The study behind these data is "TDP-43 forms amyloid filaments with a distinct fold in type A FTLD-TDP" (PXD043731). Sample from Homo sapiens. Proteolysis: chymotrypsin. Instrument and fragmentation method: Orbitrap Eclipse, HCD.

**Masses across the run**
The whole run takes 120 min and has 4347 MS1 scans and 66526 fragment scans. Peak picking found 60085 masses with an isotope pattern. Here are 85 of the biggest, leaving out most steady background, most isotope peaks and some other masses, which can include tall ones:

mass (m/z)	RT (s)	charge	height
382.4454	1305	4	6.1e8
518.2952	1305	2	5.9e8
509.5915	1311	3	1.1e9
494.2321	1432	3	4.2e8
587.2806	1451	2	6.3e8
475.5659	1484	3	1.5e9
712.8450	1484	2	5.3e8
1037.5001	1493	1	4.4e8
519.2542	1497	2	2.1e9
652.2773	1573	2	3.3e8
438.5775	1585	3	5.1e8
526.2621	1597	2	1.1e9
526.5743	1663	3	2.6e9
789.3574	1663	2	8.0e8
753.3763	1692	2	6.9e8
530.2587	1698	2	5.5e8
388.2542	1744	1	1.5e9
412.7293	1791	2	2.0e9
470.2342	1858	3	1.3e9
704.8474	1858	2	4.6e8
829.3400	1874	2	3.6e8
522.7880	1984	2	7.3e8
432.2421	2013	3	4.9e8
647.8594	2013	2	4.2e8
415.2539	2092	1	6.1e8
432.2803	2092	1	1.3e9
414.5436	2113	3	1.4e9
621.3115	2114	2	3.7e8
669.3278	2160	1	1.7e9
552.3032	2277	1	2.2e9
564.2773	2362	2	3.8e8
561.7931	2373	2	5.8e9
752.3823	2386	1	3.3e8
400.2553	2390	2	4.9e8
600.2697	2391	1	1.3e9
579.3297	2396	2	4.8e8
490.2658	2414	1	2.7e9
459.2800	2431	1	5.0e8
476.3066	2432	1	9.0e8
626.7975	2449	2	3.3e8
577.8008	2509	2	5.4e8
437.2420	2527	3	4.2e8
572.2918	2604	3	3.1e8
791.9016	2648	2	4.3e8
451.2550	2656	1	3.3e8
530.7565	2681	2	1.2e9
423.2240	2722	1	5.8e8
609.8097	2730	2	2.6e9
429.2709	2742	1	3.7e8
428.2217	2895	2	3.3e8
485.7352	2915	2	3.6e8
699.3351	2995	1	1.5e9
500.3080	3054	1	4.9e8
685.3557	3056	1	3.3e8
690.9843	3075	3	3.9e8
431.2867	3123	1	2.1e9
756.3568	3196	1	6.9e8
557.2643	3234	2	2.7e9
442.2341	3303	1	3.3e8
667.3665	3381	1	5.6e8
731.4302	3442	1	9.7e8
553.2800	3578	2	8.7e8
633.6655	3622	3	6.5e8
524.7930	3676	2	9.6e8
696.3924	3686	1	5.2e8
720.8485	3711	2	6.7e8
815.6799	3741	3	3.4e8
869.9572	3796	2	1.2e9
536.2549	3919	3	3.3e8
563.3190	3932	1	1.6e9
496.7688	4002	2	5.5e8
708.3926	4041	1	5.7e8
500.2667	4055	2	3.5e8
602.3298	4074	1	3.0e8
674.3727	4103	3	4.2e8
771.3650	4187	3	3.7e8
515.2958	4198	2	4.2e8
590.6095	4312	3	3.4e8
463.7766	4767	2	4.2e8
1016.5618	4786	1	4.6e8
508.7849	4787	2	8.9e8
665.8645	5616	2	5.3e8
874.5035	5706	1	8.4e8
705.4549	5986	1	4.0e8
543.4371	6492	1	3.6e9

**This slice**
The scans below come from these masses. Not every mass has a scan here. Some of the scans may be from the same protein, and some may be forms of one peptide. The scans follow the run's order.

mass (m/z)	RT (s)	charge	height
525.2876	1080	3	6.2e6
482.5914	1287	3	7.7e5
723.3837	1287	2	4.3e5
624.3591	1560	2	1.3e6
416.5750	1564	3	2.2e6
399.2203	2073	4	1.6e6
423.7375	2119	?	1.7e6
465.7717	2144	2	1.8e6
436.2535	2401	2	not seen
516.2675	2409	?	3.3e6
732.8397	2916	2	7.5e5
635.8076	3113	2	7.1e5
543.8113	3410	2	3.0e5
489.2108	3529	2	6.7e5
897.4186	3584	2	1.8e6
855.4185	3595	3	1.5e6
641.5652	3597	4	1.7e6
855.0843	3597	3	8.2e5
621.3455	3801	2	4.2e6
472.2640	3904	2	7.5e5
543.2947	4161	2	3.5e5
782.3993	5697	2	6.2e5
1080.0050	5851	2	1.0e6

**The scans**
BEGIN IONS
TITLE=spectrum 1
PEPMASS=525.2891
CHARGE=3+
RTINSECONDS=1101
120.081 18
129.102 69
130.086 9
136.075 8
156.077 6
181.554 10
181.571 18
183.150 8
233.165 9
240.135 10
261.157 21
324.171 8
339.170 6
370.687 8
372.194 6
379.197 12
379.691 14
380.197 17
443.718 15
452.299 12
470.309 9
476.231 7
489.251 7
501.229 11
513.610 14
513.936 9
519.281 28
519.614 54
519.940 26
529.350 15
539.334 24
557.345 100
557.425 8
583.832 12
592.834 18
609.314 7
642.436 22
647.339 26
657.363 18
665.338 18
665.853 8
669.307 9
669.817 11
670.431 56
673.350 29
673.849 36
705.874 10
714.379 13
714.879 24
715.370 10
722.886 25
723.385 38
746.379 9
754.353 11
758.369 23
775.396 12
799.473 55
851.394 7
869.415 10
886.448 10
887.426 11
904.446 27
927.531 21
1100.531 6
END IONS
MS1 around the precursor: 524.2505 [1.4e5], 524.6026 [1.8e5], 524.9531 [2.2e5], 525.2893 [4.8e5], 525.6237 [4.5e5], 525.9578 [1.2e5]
Leading candidate: RIISSIEQKEENK
Assignment confidence: almost certain, 99%
Ion assignments: y1-H2O (129.10), y1-NH3 (130.09), y2 (261.16), y5²⁺ (324.17), y3-H2O (372.19), y6-H2O²⁺ (379.20), y6-NH3²⁺ (379.69), y7-H2O²⁺ (443.72), b4-H2O (452.30), b4 (470.31), y4-H2O (501.23), parent-H2O³⁺ (519.28), parent-NH3³⁺ (519.61), a5 (529.35), b5-H2O (539.33), b5 (557.35), b10-H2O²⁺ (583.83), b10²⁺ (592.83), a6 (642.44), y5 (647.34), b11²⁺ (657.36), b6 (670.43), b12-NH3²⁺ (705.87), b12²⁺ (714.38), y6-NH3 (758.37), y6 (775.40), b7 (799.47), y7-H2O (886.45), y7-NH3 (887.43), y7 (904.45), b8 (927.53)

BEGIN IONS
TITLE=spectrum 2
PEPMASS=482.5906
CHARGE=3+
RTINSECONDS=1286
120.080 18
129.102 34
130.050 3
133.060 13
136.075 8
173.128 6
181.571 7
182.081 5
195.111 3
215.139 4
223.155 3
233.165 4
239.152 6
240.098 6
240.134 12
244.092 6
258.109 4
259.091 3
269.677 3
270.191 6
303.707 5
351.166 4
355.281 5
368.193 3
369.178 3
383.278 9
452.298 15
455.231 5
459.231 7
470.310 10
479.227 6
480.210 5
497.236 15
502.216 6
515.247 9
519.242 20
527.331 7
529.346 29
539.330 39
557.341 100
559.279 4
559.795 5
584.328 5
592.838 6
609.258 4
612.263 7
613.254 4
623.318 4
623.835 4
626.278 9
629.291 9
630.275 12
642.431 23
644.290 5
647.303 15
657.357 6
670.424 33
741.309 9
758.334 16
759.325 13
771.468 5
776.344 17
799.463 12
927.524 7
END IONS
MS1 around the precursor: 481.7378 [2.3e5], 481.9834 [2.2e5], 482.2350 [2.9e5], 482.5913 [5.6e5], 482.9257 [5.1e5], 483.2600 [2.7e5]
Compared with scan 1, this peptide measures about 128.10 Da lighter. Shared peaks include scan 1's b4, b5, b6, b7, b8, b10²⁺ and b11²⁺. Shifted by that mass: that scan's y2 to 133.06 (y1 here), y5 to 519.24 (y4 here), y6 to 647.30 (y5 here), y7 to 776.34 (y6 here).
Leading candidate: RIISSIEQKEEN
Assignment confidence: almost certain, 99%
Ion assignments: y1 (133.06), internal-EQ-H2O (240.10), y2-H2O (244.09), internal-EQ (258.11), internal-EE (259.09), b2 (270.19), a3 (355.28), b3 (383.28), b4-H2O (452.30), b4 (470.31), y4-NH3 (502.22), internal-EQKE (515.25), y4 (519.24), a5 (529.35), b5-H2O (539.33), b5 (557.34), b10-NH3²⁺ (584.33), b10²⁺ (592.84), y5-H2O (629.29), y5-NH3 (630.28), a6 (642.43), y5 (647.30), b11²⁺ (657.36), b6 (670.42), y6-H2O (758.33), y6-NH3 (759.33), a7 (771.47), y6 (776.34), b7 (799.46), b8 (927.52)

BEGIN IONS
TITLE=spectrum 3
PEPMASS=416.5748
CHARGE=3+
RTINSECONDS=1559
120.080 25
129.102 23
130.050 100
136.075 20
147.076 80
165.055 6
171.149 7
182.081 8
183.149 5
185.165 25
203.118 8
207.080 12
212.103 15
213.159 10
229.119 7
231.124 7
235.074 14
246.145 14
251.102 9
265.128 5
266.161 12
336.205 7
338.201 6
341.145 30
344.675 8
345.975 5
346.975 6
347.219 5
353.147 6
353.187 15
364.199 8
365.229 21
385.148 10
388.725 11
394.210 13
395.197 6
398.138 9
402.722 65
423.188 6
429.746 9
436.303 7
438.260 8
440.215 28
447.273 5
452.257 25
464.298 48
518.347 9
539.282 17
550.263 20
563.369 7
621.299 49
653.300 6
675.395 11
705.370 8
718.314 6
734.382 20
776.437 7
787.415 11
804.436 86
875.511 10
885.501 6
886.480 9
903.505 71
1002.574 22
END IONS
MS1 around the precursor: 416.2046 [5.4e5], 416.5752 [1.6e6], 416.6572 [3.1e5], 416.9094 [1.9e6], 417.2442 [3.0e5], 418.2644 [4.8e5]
Leading candidate: KHVVPNEVVVQ
Assignment confidence: almost certain, 99%
Ion assignments: y1-NH3 (130.05), y1 (147.08), internal-PN (212.10), y2-NH3 (229.12), y2 (246.15), b2 (266.16), internal-HVV (336.21), b6²⁺ (338.20), internal-PNE (341.15), b3-H2O (347.22), b3 (365.23), b7-NH3²⁺ (394.21), b7²⁺ (402.72), a4 (436.30), internal-VPNE (440.22), b4-NH3 (447.27), b8²⁺ (452.26), b4 (464.30), internal-PNEVV (539.28), b6 (675.40), a7 (776.44), b7-NH3 (787.42), b7 (804.44), a8 (875.51), b8-H2O (885.50), b8-NH3 (886.48), b8 (903.51), b9 (1002.57)

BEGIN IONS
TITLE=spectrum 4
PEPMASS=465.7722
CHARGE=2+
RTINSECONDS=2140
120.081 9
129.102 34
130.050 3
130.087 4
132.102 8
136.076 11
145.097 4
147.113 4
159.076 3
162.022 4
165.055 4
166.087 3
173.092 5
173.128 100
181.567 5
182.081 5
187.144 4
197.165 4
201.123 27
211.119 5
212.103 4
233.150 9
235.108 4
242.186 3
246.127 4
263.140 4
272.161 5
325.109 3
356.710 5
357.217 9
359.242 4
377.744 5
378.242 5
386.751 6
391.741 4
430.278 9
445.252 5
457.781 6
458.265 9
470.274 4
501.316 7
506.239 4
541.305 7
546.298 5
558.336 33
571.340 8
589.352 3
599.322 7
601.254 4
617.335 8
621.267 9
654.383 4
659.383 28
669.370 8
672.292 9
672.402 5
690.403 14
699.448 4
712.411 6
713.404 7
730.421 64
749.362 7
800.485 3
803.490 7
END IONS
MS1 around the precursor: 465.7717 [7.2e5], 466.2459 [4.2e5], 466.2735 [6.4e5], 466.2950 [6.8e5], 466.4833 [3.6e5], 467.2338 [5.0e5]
Leading candidate: SIATGAAARL
Assignment confidence: almost certain, 99%
Ion assignments: y1 (132.10), internal-AT-CO (145.10), internal-TG (159.08), internal-AT (173.09), a2 (173.13), b2 (201.12), b3 (272.16), y8-H2O²⁺ (356.71), y3 (359.24), y4 (430.28), y5 (501.32), y6-NH3 (541.31), y6 (558.34), y7 (659.38), y8-H2O (712.41), y8 (730.42)

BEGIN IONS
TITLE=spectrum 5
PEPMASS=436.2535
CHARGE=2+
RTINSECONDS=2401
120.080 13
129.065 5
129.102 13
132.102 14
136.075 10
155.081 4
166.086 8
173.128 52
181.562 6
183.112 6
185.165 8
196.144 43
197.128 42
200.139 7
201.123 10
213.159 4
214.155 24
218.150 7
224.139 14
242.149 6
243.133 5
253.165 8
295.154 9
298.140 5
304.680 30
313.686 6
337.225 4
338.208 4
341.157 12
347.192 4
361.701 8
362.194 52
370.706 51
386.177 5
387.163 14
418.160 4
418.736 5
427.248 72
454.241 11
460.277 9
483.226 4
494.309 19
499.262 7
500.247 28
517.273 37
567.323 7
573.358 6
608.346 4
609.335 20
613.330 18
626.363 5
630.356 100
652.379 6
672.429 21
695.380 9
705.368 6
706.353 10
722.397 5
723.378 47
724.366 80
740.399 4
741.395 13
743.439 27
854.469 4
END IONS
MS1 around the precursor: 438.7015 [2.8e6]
Leading candidate: QLLRDNL
Assignment confidence: almost certain, 99%
Ion assignments: y1 (132.10), a2 (214.16), b2-H2O (224.14), b2 (242.15), b5-H2O²⁺ (304.68), b5²⁺ (313.69), b3-H2O (337.23), b3-NH3 (338.21), b6-H2O²⁺ (361.70), b6-NH3²⁺ (362.19), b6²⁺ (370.71), internal-RDN (386.18), parent-H2O²⁺ (427.25), b4-NH3 (494.31), y4-H2O (499.26), y4-NH3 (500.25), y4 (517.27), b5-H2O (608.35), b5-NH3 (609.34), y5-NH3 (613.33), b5 (626.36), y5 (630.36), b6-H2O (722.40), b6-NH3 (723.38), b6 (740.40), y6 (743.44)

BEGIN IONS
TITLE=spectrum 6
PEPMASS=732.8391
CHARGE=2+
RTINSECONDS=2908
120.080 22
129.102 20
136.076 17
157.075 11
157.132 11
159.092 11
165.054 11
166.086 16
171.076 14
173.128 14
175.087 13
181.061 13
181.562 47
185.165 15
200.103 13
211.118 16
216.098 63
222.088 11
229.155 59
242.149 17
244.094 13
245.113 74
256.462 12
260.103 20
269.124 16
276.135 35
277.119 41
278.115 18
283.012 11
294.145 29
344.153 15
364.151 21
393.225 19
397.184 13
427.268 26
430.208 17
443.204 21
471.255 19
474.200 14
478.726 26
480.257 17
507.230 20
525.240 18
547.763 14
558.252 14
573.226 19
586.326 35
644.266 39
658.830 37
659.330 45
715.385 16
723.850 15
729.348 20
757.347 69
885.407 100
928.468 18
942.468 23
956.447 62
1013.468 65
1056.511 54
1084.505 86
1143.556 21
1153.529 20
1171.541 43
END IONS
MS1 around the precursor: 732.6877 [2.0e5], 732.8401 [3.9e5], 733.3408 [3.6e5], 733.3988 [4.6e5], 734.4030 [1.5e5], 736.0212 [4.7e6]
Leading candidate: DDRADALQAGASQF
Assignment confidence: almost certain, 99%
Ion assignments: imm(F) (120.08), y1 (166.09), internal-QA (200.10), internal-SQ (216.10), internal-LQ (242.15), y2-H2O (276.14), y2-NH3 (277.12), y2 (294.15), y3-NH3 (364.15), b8²⁺ (443.20), b9²⁺ (478.73), b10²⁺ (507.23), b5 (573.23), b6 (644.27), b7 (757.35), b8 (885.41), b9 (956.45), b10 (1013.47), a11 (1056.51), b11 (1084.51), b12-H2O (1153.53), b12 (1171.54)

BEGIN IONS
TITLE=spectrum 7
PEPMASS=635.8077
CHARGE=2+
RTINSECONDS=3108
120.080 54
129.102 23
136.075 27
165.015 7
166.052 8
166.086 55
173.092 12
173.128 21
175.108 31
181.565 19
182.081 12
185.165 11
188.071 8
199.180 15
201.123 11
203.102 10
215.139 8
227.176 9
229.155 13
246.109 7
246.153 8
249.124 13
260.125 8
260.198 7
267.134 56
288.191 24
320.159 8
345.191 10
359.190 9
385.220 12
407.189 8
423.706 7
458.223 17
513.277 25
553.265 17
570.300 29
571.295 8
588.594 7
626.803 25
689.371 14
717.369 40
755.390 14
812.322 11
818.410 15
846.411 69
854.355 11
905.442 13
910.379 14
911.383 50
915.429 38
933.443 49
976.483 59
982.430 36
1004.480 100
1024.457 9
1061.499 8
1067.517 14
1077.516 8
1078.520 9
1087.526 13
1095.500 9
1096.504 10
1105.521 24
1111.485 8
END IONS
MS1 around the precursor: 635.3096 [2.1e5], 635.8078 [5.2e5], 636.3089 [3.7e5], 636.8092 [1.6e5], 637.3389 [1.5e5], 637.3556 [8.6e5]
Leading candidate: REVQGFESATF
Assignment confidence: almost certain, 99%
Ion assignments: imm(F) (120.08), y1 (166.09), internal-AT (173.09), y2-H2O (249.12), internal-SAT (260.13), y2 (267.13), y3-H2O (320.16), b6²⁺ (359.19), b3 (385.22), y4-H2O (407.19), b7²⁺ (423.71), b8-H2O²⁺ (458.22), b4 (513.28), b10²⁺ (553.27), b5 (570.30), parent-H2O²⁺ (626.80), a6 (689.37), b6 (717.37), a7 (818.41), b7 (846.41), a8 (905.44), b8-H2O (915.43), b8 (933.44), a9 (976.48), b9 (1004.48), b10-H2O (1087.53), y10-H2O (1096.50), b10 (1105.52)

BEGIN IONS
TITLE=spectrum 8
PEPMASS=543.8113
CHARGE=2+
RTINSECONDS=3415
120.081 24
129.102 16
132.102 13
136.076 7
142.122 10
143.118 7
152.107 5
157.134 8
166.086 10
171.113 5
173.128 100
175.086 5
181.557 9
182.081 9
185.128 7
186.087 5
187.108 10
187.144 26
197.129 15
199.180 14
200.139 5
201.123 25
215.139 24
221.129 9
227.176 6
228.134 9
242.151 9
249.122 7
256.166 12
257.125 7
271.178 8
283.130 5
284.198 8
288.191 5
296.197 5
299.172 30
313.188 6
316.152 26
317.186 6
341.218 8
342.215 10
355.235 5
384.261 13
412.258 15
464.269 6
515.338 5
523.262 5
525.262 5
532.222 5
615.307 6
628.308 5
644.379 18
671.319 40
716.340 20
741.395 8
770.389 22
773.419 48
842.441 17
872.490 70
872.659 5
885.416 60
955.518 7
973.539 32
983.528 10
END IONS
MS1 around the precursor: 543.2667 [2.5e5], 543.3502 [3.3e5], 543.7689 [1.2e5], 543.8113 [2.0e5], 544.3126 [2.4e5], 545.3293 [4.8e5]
Leading candidate: LTVEERNLL
Assignment confidence: almost certain, 99%
Ion assignments: y1 (132.10), a2 (187.14), b2-H2O (197.13), b2 (215.14), y2-H2O (227.18), b3-H2O (296.20), y3-H2O (341.22), y4 (515.34), y5 (644.38), y6 (773.42), b7 (842.44), y7 (872.49), b8 (955.52), y8 (973.54)

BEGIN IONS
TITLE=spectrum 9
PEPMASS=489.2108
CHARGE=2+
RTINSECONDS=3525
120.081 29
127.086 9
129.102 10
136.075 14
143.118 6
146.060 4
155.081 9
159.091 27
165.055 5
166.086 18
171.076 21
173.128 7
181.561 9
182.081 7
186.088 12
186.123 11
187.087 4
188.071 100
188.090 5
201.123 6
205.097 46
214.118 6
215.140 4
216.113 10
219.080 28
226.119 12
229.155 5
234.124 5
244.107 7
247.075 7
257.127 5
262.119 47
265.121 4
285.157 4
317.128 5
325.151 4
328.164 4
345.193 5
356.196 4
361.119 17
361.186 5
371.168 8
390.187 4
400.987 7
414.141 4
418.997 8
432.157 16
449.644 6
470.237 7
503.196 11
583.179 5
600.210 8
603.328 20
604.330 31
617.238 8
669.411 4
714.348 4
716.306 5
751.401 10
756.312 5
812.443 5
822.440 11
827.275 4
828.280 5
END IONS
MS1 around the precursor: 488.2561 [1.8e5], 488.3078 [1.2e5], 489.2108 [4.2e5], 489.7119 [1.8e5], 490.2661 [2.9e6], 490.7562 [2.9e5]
Leading candidate: DMNAANVGW
Assignment confidence: almost certain, 99%
Ion assignments: imm(W) (159.09), y1-H2O (187.09), y1 (205.10), a2 (219.08), y2-H2O (244.11), b2 (247.08), internal-NAA (257.13), y2 (262.12), internal-ANV (285.16), internal-MNA (317.13), internal-AANV (356.20), b3 (361.12), y3 (361.19), internal-NAAN (371.17), b4-H2O (414.14), b4 (432.16), b5 (503.20), b6-NH3 (600.21), b6 (617.24), b7 (716.31), b8-NH3 (756.31)

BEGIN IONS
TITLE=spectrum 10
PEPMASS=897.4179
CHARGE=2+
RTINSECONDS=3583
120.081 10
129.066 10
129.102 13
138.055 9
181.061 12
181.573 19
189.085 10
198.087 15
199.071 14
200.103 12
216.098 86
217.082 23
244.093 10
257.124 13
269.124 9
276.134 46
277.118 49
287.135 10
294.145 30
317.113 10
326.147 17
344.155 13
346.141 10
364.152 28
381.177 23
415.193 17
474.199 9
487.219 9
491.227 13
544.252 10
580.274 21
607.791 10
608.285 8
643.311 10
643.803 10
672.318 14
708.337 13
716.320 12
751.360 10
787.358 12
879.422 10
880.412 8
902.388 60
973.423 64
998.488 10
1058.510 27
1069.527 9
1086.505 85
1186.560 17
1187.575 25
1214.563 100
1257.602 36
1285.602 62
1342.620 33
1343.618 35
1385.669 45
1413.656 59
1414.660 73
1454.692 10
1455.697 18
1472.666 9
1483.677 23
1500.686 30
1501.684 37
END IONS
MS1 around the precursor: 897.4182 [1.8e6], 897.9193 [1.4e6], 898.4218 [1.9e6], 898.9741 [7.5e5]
Relative to scan 6, this peptide measures about 329.16 Da heavier. The peaks in common include that scan's y2. Moved by the same mass, divided by the ion's charge: scan 6's b5 to 902.39 (b8 here), b6 to 973.42 (b9 here), b7 to 1086.51 (b10 here), b8 to 1214.56 (b11 here), b8²⁺ to 607.79 (b11²⁺ here).
Leading candidate: SELDDRADALQAGASQF
Assignment confidence: almost certain, 99%
Ion assignments: imm(F) (120.08), internal-AG (129.07), a2 (189.09), internal-SQ-H2O (198.09), b2-H2O (199.07), internal-QA (200.10), internal-SQ (216.10), b2 (217.08), internal-QAG (257.12), internal-ASQ-H2O (269.12), y2-H2O (276.13), y2-NH3 (277.12), internal-ASQ (287.14), y2 (294.15), internal-GASQ (344.16), y3-NH3 (364.15), y3 (381.18), b9²⁺ (487.22), y5-H2O (491.23), y6 (580.27), b11²⁺ (607.79), b12²⁺ (643.31), y7 (708.34), b6 (716.32), b7 (787.36), b8 (902.39), b9 (973.42), a10 (1058.51), b10 (1086.51), b11 (1214.56), a12 (1257.60), b12 (1285.60), b13 (1342.62), b13 M+1 (1343.62), a14 (1385.67), b14 (1413.66), b14 M+1 (1414.66), b15-NH3 (1483.68), b15 (1500.69), b15 M+1 (1501.68)

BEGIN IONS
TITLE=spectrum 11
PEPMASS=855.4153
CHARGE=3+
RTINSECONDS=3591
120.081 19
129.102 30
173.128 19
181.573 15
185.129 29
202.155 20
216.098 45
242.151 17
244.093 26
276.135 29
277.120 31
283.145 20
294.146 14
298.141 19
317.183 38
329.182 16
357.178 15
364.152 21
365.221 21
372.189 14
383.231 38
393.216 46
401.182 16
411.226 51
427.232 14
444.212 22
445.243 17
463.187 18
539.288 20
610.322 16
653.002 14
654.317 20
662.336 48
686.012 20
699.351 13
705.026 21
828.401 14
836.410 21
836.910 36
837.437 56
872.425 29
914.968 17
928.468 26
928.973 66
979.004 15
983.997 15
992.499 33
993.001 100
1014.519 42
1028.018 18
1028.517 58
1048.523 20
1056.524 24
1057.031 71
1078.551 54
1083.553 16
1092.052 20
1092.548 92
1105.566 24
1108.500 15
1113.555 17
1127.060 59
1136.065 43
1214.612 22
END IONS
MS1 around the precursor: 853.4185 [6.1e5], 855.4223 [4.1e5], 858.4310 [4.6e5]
Leading candidate: ERDQ(deam)KLSELDDRADALQAGASQF
Assignment confidence: about even, 45%
Runners-up: ERDQKLSELDDR(cit)ADALQAGASQF (less likely, 10%); ERDQKLSELDDRADALQ(deam)AGASQF (less likely, 10%); another sequence or form (less likely, 35%)
The site of the modification is ambiguous.
Ion assignments (first sequence): imm(F) (120.08), y2-NH3 (277.12), y3-NH3 (364.15), b3 (401.18), b14²⁺ (836.91), b15²⁺ (872.43), b16²⁺ (928.97), b17-H2O²⁺ (984.00), b17²⁺ (993.00), b18²⁺ (1028.52), b19-NH3²⁺ (1048.52), b19²⁺ (1057.03), b9-NH3 (1083.55), b20²⁺ (1092.55), b21-H2O²⁺ (1127.06), b21²⁺ (1136.07)

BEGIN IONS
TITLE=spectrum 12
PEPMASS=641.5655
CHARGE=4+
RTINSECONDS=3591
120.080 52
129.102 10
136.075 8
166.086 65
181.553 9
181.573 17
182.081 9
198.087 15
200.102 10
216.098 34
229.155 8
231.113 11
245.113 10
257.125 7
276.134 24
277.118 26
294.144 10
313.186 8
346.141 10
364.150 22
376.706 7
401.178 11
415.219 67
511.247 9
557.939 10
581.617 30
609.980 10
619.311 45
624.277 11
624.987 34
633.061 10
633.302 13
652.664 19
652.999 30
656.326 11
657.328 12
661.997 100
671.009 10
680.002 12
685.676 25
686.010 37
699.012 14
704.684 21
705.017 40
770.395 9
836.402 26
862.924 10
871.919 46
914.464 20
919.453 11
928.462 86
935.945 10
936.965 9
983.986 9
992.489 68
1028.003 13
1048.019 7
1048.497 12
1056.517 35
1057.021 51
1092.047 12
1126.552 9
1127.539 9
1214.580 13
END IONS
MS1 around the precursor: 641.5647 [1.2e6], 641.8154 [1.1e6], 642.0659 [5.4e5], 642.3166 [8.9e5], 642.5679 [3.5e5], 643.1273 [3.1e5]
Compared with scan 10, this peptide measures about 769.41 Da heavier. The peaks in common include scan 10's y2. Moved by the same mass, divided by the ion's charge: scan 10's b9²⁺ to 871.92 (b15²⁺ here), b11²⁺ to 992.49 (b17²⁺ here), b12²⁺ to 1028.00 (b18²⁺ here).
Leading candidate: ERDQKLSELDDRADALQAGASQF
Assignment confidence: almost certain, 99%
Ion assignments: imm(F) (120.08), y1 (166.09), internal-SQ-H2O (198.09), internal-QA (200.10), internal-SQ (216.10), internal-QAG (257.13), y2-H2O (276.13), y2-NH3 (277.12), y2 (294.14), internal-ALQ (313.19), y3-NH3 (364.15), b6-H2O²⁺ (376.71), b3 (401.18), b14³⁺ (557.94), b15³⁺ (581.62), b16³⁺ (619.31), b5 (657.33), b17³⁺ (662.00), b18³⁺ (685.68), b18³⁺ M+1 (686.01), b19³⁺ (704.68), b19³⁺ M+1 (705.02), b14²⁺ (836.40), b15-H2O²⁺ (862.92), b15²⁺ (871.92), b16-H2O²⁺ (919.45), b16²⁺ (928.46), b17-NH3²⁺ (983.99), b17²⁺ (992.49), b18²⁺ (1028.00), b19-NH3²⁺ (1048.02), b19²⁺ (1056.52), b19²⁺ M+1 (1057.02), b20²⁺ (1092.05), b21-H2O²⁺ (1126.55)

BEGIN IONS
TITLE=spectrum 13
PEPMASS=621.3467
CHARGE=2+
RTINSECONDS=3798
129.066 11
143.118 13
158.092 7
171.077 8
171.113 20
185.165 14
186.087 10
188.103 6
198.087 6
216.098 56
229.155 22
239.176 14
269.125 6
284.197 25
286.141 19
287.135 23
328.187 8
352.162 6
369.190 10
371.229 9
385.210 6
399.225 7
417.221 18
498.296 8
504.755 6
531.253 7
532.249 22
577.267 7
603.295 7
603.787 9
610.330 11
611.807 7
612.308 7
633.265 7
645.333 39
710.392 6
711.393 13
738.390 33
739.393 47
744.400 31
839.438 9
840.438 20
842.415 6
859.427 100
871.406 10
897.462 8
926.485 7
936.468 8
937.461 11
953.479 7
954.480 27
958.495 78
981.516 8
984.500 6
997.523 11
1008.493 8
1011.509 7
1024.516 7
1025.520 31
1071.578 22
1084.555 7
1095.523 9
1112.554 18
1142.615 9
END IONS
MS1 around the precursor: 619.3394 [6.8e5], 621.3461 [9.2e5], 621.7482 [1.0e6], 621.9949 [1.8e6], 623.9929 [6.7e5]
Leading candidate: VAIVDVIDQNR
Assignment confidence: almost certain, 99%
Ion assignments: a2 (143.12), y1-NH3 (158.09), b2 (171.11), b3 (284.20), internal-IVD (328.19), internal-AIVD (399.23), y3 (417.22), b5 (498.30), y4 (532.25), y5 (645.33), y6 (744.40), y7 (859.43), y8 (958.50), y9 (1071.58), y10 (1142.62)

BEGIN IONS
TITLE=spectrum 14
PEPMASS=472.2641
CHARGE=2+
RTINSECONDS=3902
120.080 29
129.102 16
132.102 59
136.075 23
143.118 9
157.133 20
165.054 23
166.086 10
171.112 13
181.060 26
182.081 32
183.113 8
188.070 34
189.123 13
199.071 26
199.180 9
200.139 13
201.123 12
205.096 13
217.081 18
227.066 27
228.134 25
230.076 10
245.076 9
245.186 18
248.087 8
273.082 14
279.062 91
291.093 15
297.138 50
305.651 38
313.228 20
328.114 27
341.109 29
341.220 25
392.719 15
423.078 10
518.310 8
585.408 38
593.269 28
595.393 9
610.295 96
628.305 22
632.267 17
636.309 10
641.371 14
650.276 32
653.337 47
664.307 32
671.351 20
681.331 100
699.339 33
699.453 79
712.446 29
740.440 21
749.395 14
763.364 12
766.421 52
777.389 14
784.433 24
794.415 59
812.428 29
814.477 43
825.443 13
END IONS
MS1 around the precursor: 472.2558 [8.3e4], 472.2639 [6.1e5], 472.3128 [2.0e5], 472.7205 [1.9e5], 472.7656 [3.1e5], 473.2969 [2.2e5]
Leading candidate: EDNLRALL
Assignment confidence: highly likely, 90%
Runners-up: EDLRQGLL (less likely, 5%)
The evidence is split between these peptides.
Ion assignments (first sequence): y1 (132.10), internal-NL-CO (200.14), a2 (217.08), b2-H2O (227.07), internal-NL (228.13), internal-DN (230.08), b2 (245.08), y2 (245.19), b5-H2O²⁺ (305.65), b3-H2O (341.11), y5 (585.41), b5-H2O (610.30), b5 (628.31), a6 (671.35), b6-H2O (681.33), b6 (699.34), y6 (699.45), a7 (784.43), b7-H2O (794.42), b7 (812.43), y7 (814.48)

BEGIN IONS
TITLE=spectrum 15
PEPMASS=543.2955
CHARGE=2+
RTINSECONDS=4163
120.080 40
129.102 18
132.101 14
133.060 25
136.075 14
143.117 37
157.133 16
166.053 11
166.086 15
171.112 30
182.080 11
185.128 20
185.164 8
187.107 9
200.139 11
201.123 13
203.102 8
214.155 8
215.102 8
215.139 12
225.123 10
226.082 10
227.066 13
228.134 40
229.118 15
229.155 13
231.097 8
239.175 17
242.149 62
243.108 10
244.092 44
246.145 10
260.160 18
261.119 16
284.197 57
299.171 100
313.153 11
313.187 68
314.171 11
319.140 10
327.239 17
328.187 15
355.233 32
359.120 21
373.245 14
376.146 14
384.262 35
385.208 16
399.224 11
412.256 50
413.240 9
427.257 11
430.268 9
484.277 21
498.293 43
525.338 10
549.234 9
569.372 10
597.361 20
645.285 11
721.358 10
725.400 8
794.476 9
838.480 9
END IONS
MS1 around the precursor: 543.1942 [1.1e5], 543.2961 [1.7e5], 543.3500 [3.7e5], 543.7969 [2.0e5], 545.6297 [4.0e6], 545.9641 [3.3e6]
Compared with scan 13, the neutral mass is about 156.10 Da lighter. The peaks in common include that scan's b2, b3 and b5. Moved by the same mass: that scan's y3 to 261.12 (y2 here), y4 to 376.15 (y3 here).
Leading candidate: VAIVDVIDQN
Assignment confidence: almost certain, 99%
Ion assignments: y1 (133.06), a2 (143.12), b2 (171.11), y2-H2O (243.11), y2-NH3 (244.09), y2 (261.12), b3 (284.20), internal-VDV (314.17), internal-IVD (328.19), y3-NH3 (359.12), y3 (376.15), internal-AIVD (399.22), internal-IVDV (427.26), b5 (498.29), b6 (597.36)

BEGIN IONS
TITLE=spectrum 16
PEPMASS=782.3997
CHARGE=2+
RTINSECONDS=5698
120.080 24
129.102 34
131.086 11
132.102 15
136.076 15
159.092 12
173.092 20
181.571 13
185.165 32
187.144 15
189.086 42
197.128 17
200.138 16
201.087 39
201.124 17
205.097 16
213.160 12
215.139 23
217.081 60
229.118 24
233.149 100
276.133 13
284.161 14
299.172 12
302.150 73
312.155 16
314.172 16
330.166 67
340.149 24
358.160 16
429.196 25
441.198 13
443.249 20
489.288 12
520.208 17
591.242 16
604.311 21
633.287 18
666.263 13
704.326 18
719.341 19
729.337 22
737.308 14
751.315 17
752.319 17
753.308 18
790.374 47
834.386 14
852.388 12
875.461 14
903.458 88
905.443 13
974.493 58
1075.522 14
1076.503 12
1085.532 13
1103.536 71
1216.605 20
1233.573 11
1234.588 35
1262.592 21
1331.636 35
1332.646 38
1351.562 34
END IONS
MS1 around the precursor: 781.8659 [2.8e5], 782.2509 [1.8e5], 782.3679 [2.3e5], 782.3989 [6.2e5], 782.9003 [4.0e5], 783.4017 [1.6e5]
Leading candidate: AKAAFDDAIAELDTL
Assignment confidence: almost certain, 99%
Ion assignments: imm(F) (120.08), y1 (132.10), internal-AE-CO (173.09), internal-DT-CO (189.09), b2 (200.14), internal-AE (201.09), internal-LD-CO (201.12), y2-H2O (215.14), internal-DT (217.08), internal-LD (229.12), y2 (233.15), internal-IAE (314.17), y3-H2O (330.17), internal-ELD-H2O (340.15), internal-ELD (358.16), internal-AELD (429.20), y4-H2O (443.25), b5 (489.29), b6 (604.31), b7 (719.34), b8 (790.37), a9 (875.46), b9 (903.46), b10 (974.49), y10 (1075.52), b11-H2O (1085.53), b11 (1103.54), b12 (1216.61), b13 (1331.64), b13 M+1 (1332.65)

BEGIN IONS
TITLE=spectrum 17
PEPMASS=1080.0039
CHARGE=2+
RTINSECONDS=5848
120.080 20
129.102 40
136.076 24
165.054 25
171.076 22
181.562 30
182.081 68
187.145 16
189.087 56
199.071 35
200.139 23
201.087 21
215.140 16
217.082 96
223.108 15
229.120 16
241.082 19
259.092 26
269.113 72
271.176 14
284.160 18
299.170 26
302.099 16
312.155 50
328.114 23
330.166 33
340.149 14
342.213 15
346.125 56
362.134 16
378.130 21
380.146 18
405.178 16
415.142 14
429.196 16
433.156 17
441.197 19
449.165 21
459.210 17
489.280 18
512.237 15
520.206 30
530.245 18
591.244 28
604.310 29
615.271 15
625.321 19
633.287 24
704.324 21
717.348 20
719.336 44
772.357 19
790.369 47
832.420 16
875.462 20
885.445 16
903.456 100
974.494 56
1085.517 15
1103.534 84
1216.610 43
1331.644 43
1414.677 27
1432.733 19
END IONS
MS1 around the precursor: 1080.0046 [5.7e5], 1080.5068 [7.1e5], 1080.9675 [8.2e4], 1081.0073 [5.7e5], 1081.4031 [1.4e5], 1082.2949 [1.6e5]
Compared with scan 16, this peptide measures about 595.21 Da heavier. Recurring here: that scan's b6, b7, b8, b9, b10, b11, b12 and b13.
Leading candidate: AKAAFDDAIAELDTLSEESY
Assignment confidence: almost certain, 99%
Ion assignments: imm(F) (120.08), imm(Y) (136.08), y1 (182.08), internal-TL-CO (187.15), internal-DT-CO (189.09), internal-DT-H2O (199.07), b2 (200.14), internal-AE (201.09), internal-TL (215.14), internal-DT (217.08), internal-LD (229.12), internal-EE-H2O (241.08), internal-EE (259.09), y2 (269.11), b3 (271.18), internal-DDA (302.10), internal-LDT-H2O (312.16), internal-SEE-H2O (328.11), internal-LDT (330.17), b4 (342.21), internal-SEE (346.13), internal-FDD (378.13), y3-H2O (380.15), internal-AAFD (405.18), internal-AELD (429.20), internal-SEES (433.16), internal-AFDD (449.17), internal-ELDT (459.21), b5 (489.28), b6 (604.31), b7 (719.34), b8-H2O (772.36), b8 (790.37), a9 (875.46), b9-H2O (885.45), b9 (903.46), b10 (974.49), b11-H2O (1085.52), b11 (1103.53), b12 (1216.61), b13 (1331.64), b14-H2O (1414.68)

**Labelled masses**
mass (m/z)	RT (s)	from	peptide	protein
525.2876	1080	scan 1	RIISSIEQKEENK	YWHAE
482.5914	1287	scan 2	RIISSIEQKEEN	YWHAE
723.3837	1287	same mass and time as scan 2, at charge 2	RIISSIEQKEEN	YWHAE
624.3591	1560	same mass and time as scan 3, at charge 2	KHVVPNEVVVQ	GSN
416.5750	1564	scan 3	KHVVPNEVVVQ	GSN
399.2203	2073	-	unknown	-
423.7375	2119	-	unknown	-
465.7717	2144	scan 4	SIATGAAARL	SLC44A1
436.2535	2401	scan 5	QLLRDNL	YWHAE (or a close relative)
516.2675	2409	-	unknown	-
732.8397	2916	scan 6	DDRADALQAGASQF	VAMP1 (or a close relative)
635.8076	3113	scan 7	REVQGFESATF	GSN
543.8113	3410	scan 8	LTVEERNLL	YWHAE
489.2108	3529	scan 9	DMNAANVGW	MIF
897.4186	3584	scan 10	SELDDRADALQAGASQF	VAMP1 (or a close relative)
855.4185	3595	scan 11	ERDQ(deam)KLSELDDRADALQAGASQF (only a guess)	VAMP1 (or a close relative), if the peptide is right
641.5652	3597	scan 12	ERDQKLSELDDRADALQAGASQF	VAMP1 (or a close relative)
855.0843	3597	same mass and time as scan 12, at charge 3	ERDQKLSELDDRADALQAGASQF	VAMP1 (or a close relative)
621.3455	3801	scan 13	VAIVDVIDQNR	RPL14
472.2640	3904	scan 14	EDNLRALL	SLC44A1
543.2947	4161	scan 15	VAIVDVIDQN	RPL14
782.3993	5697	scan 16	AKAAFDDAIAELDTL	YWHAE
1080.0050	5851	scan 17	AKAAFDDAIAELDTLSEESY	YWHAE

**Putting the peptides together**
- Scans 1, 2, 5, 8, 16 and 17: 6 peptides of 14-3-3 protein epsilon (YWHAE, P62258). These scans cover residues 37-45, 61-73, 195-214 and 222-228 of its 255 residues. 1 of the peptides could also come from a close relative.
- Scans 3 and 7: 2 peptides of Gelsolin (GSN, P06396). These scans cover residues 147-157 and 177-187 of its 782 residues.
- Scans 4 and 14: 2 peptides of Choline transporter-like protein 1 (SLC44A1, Q8WWI5). These scans cover residues 49-58 and 283-290 of its 657 residues.
- Scans 6, 10 and 12: 3 peptides of Vesicle-associated membrane protein 1 (VAMP1, P23763). These scans cover residues 57-79 of its 118 residues. Each could also come from a close relative. Scan 11 may belong here too.
- Scans 13 and 15: 2 peptides of Large ribosomal subunit protein eL14 (RPL14, P50914). These scans cover residues 25-35 of its 215 residues.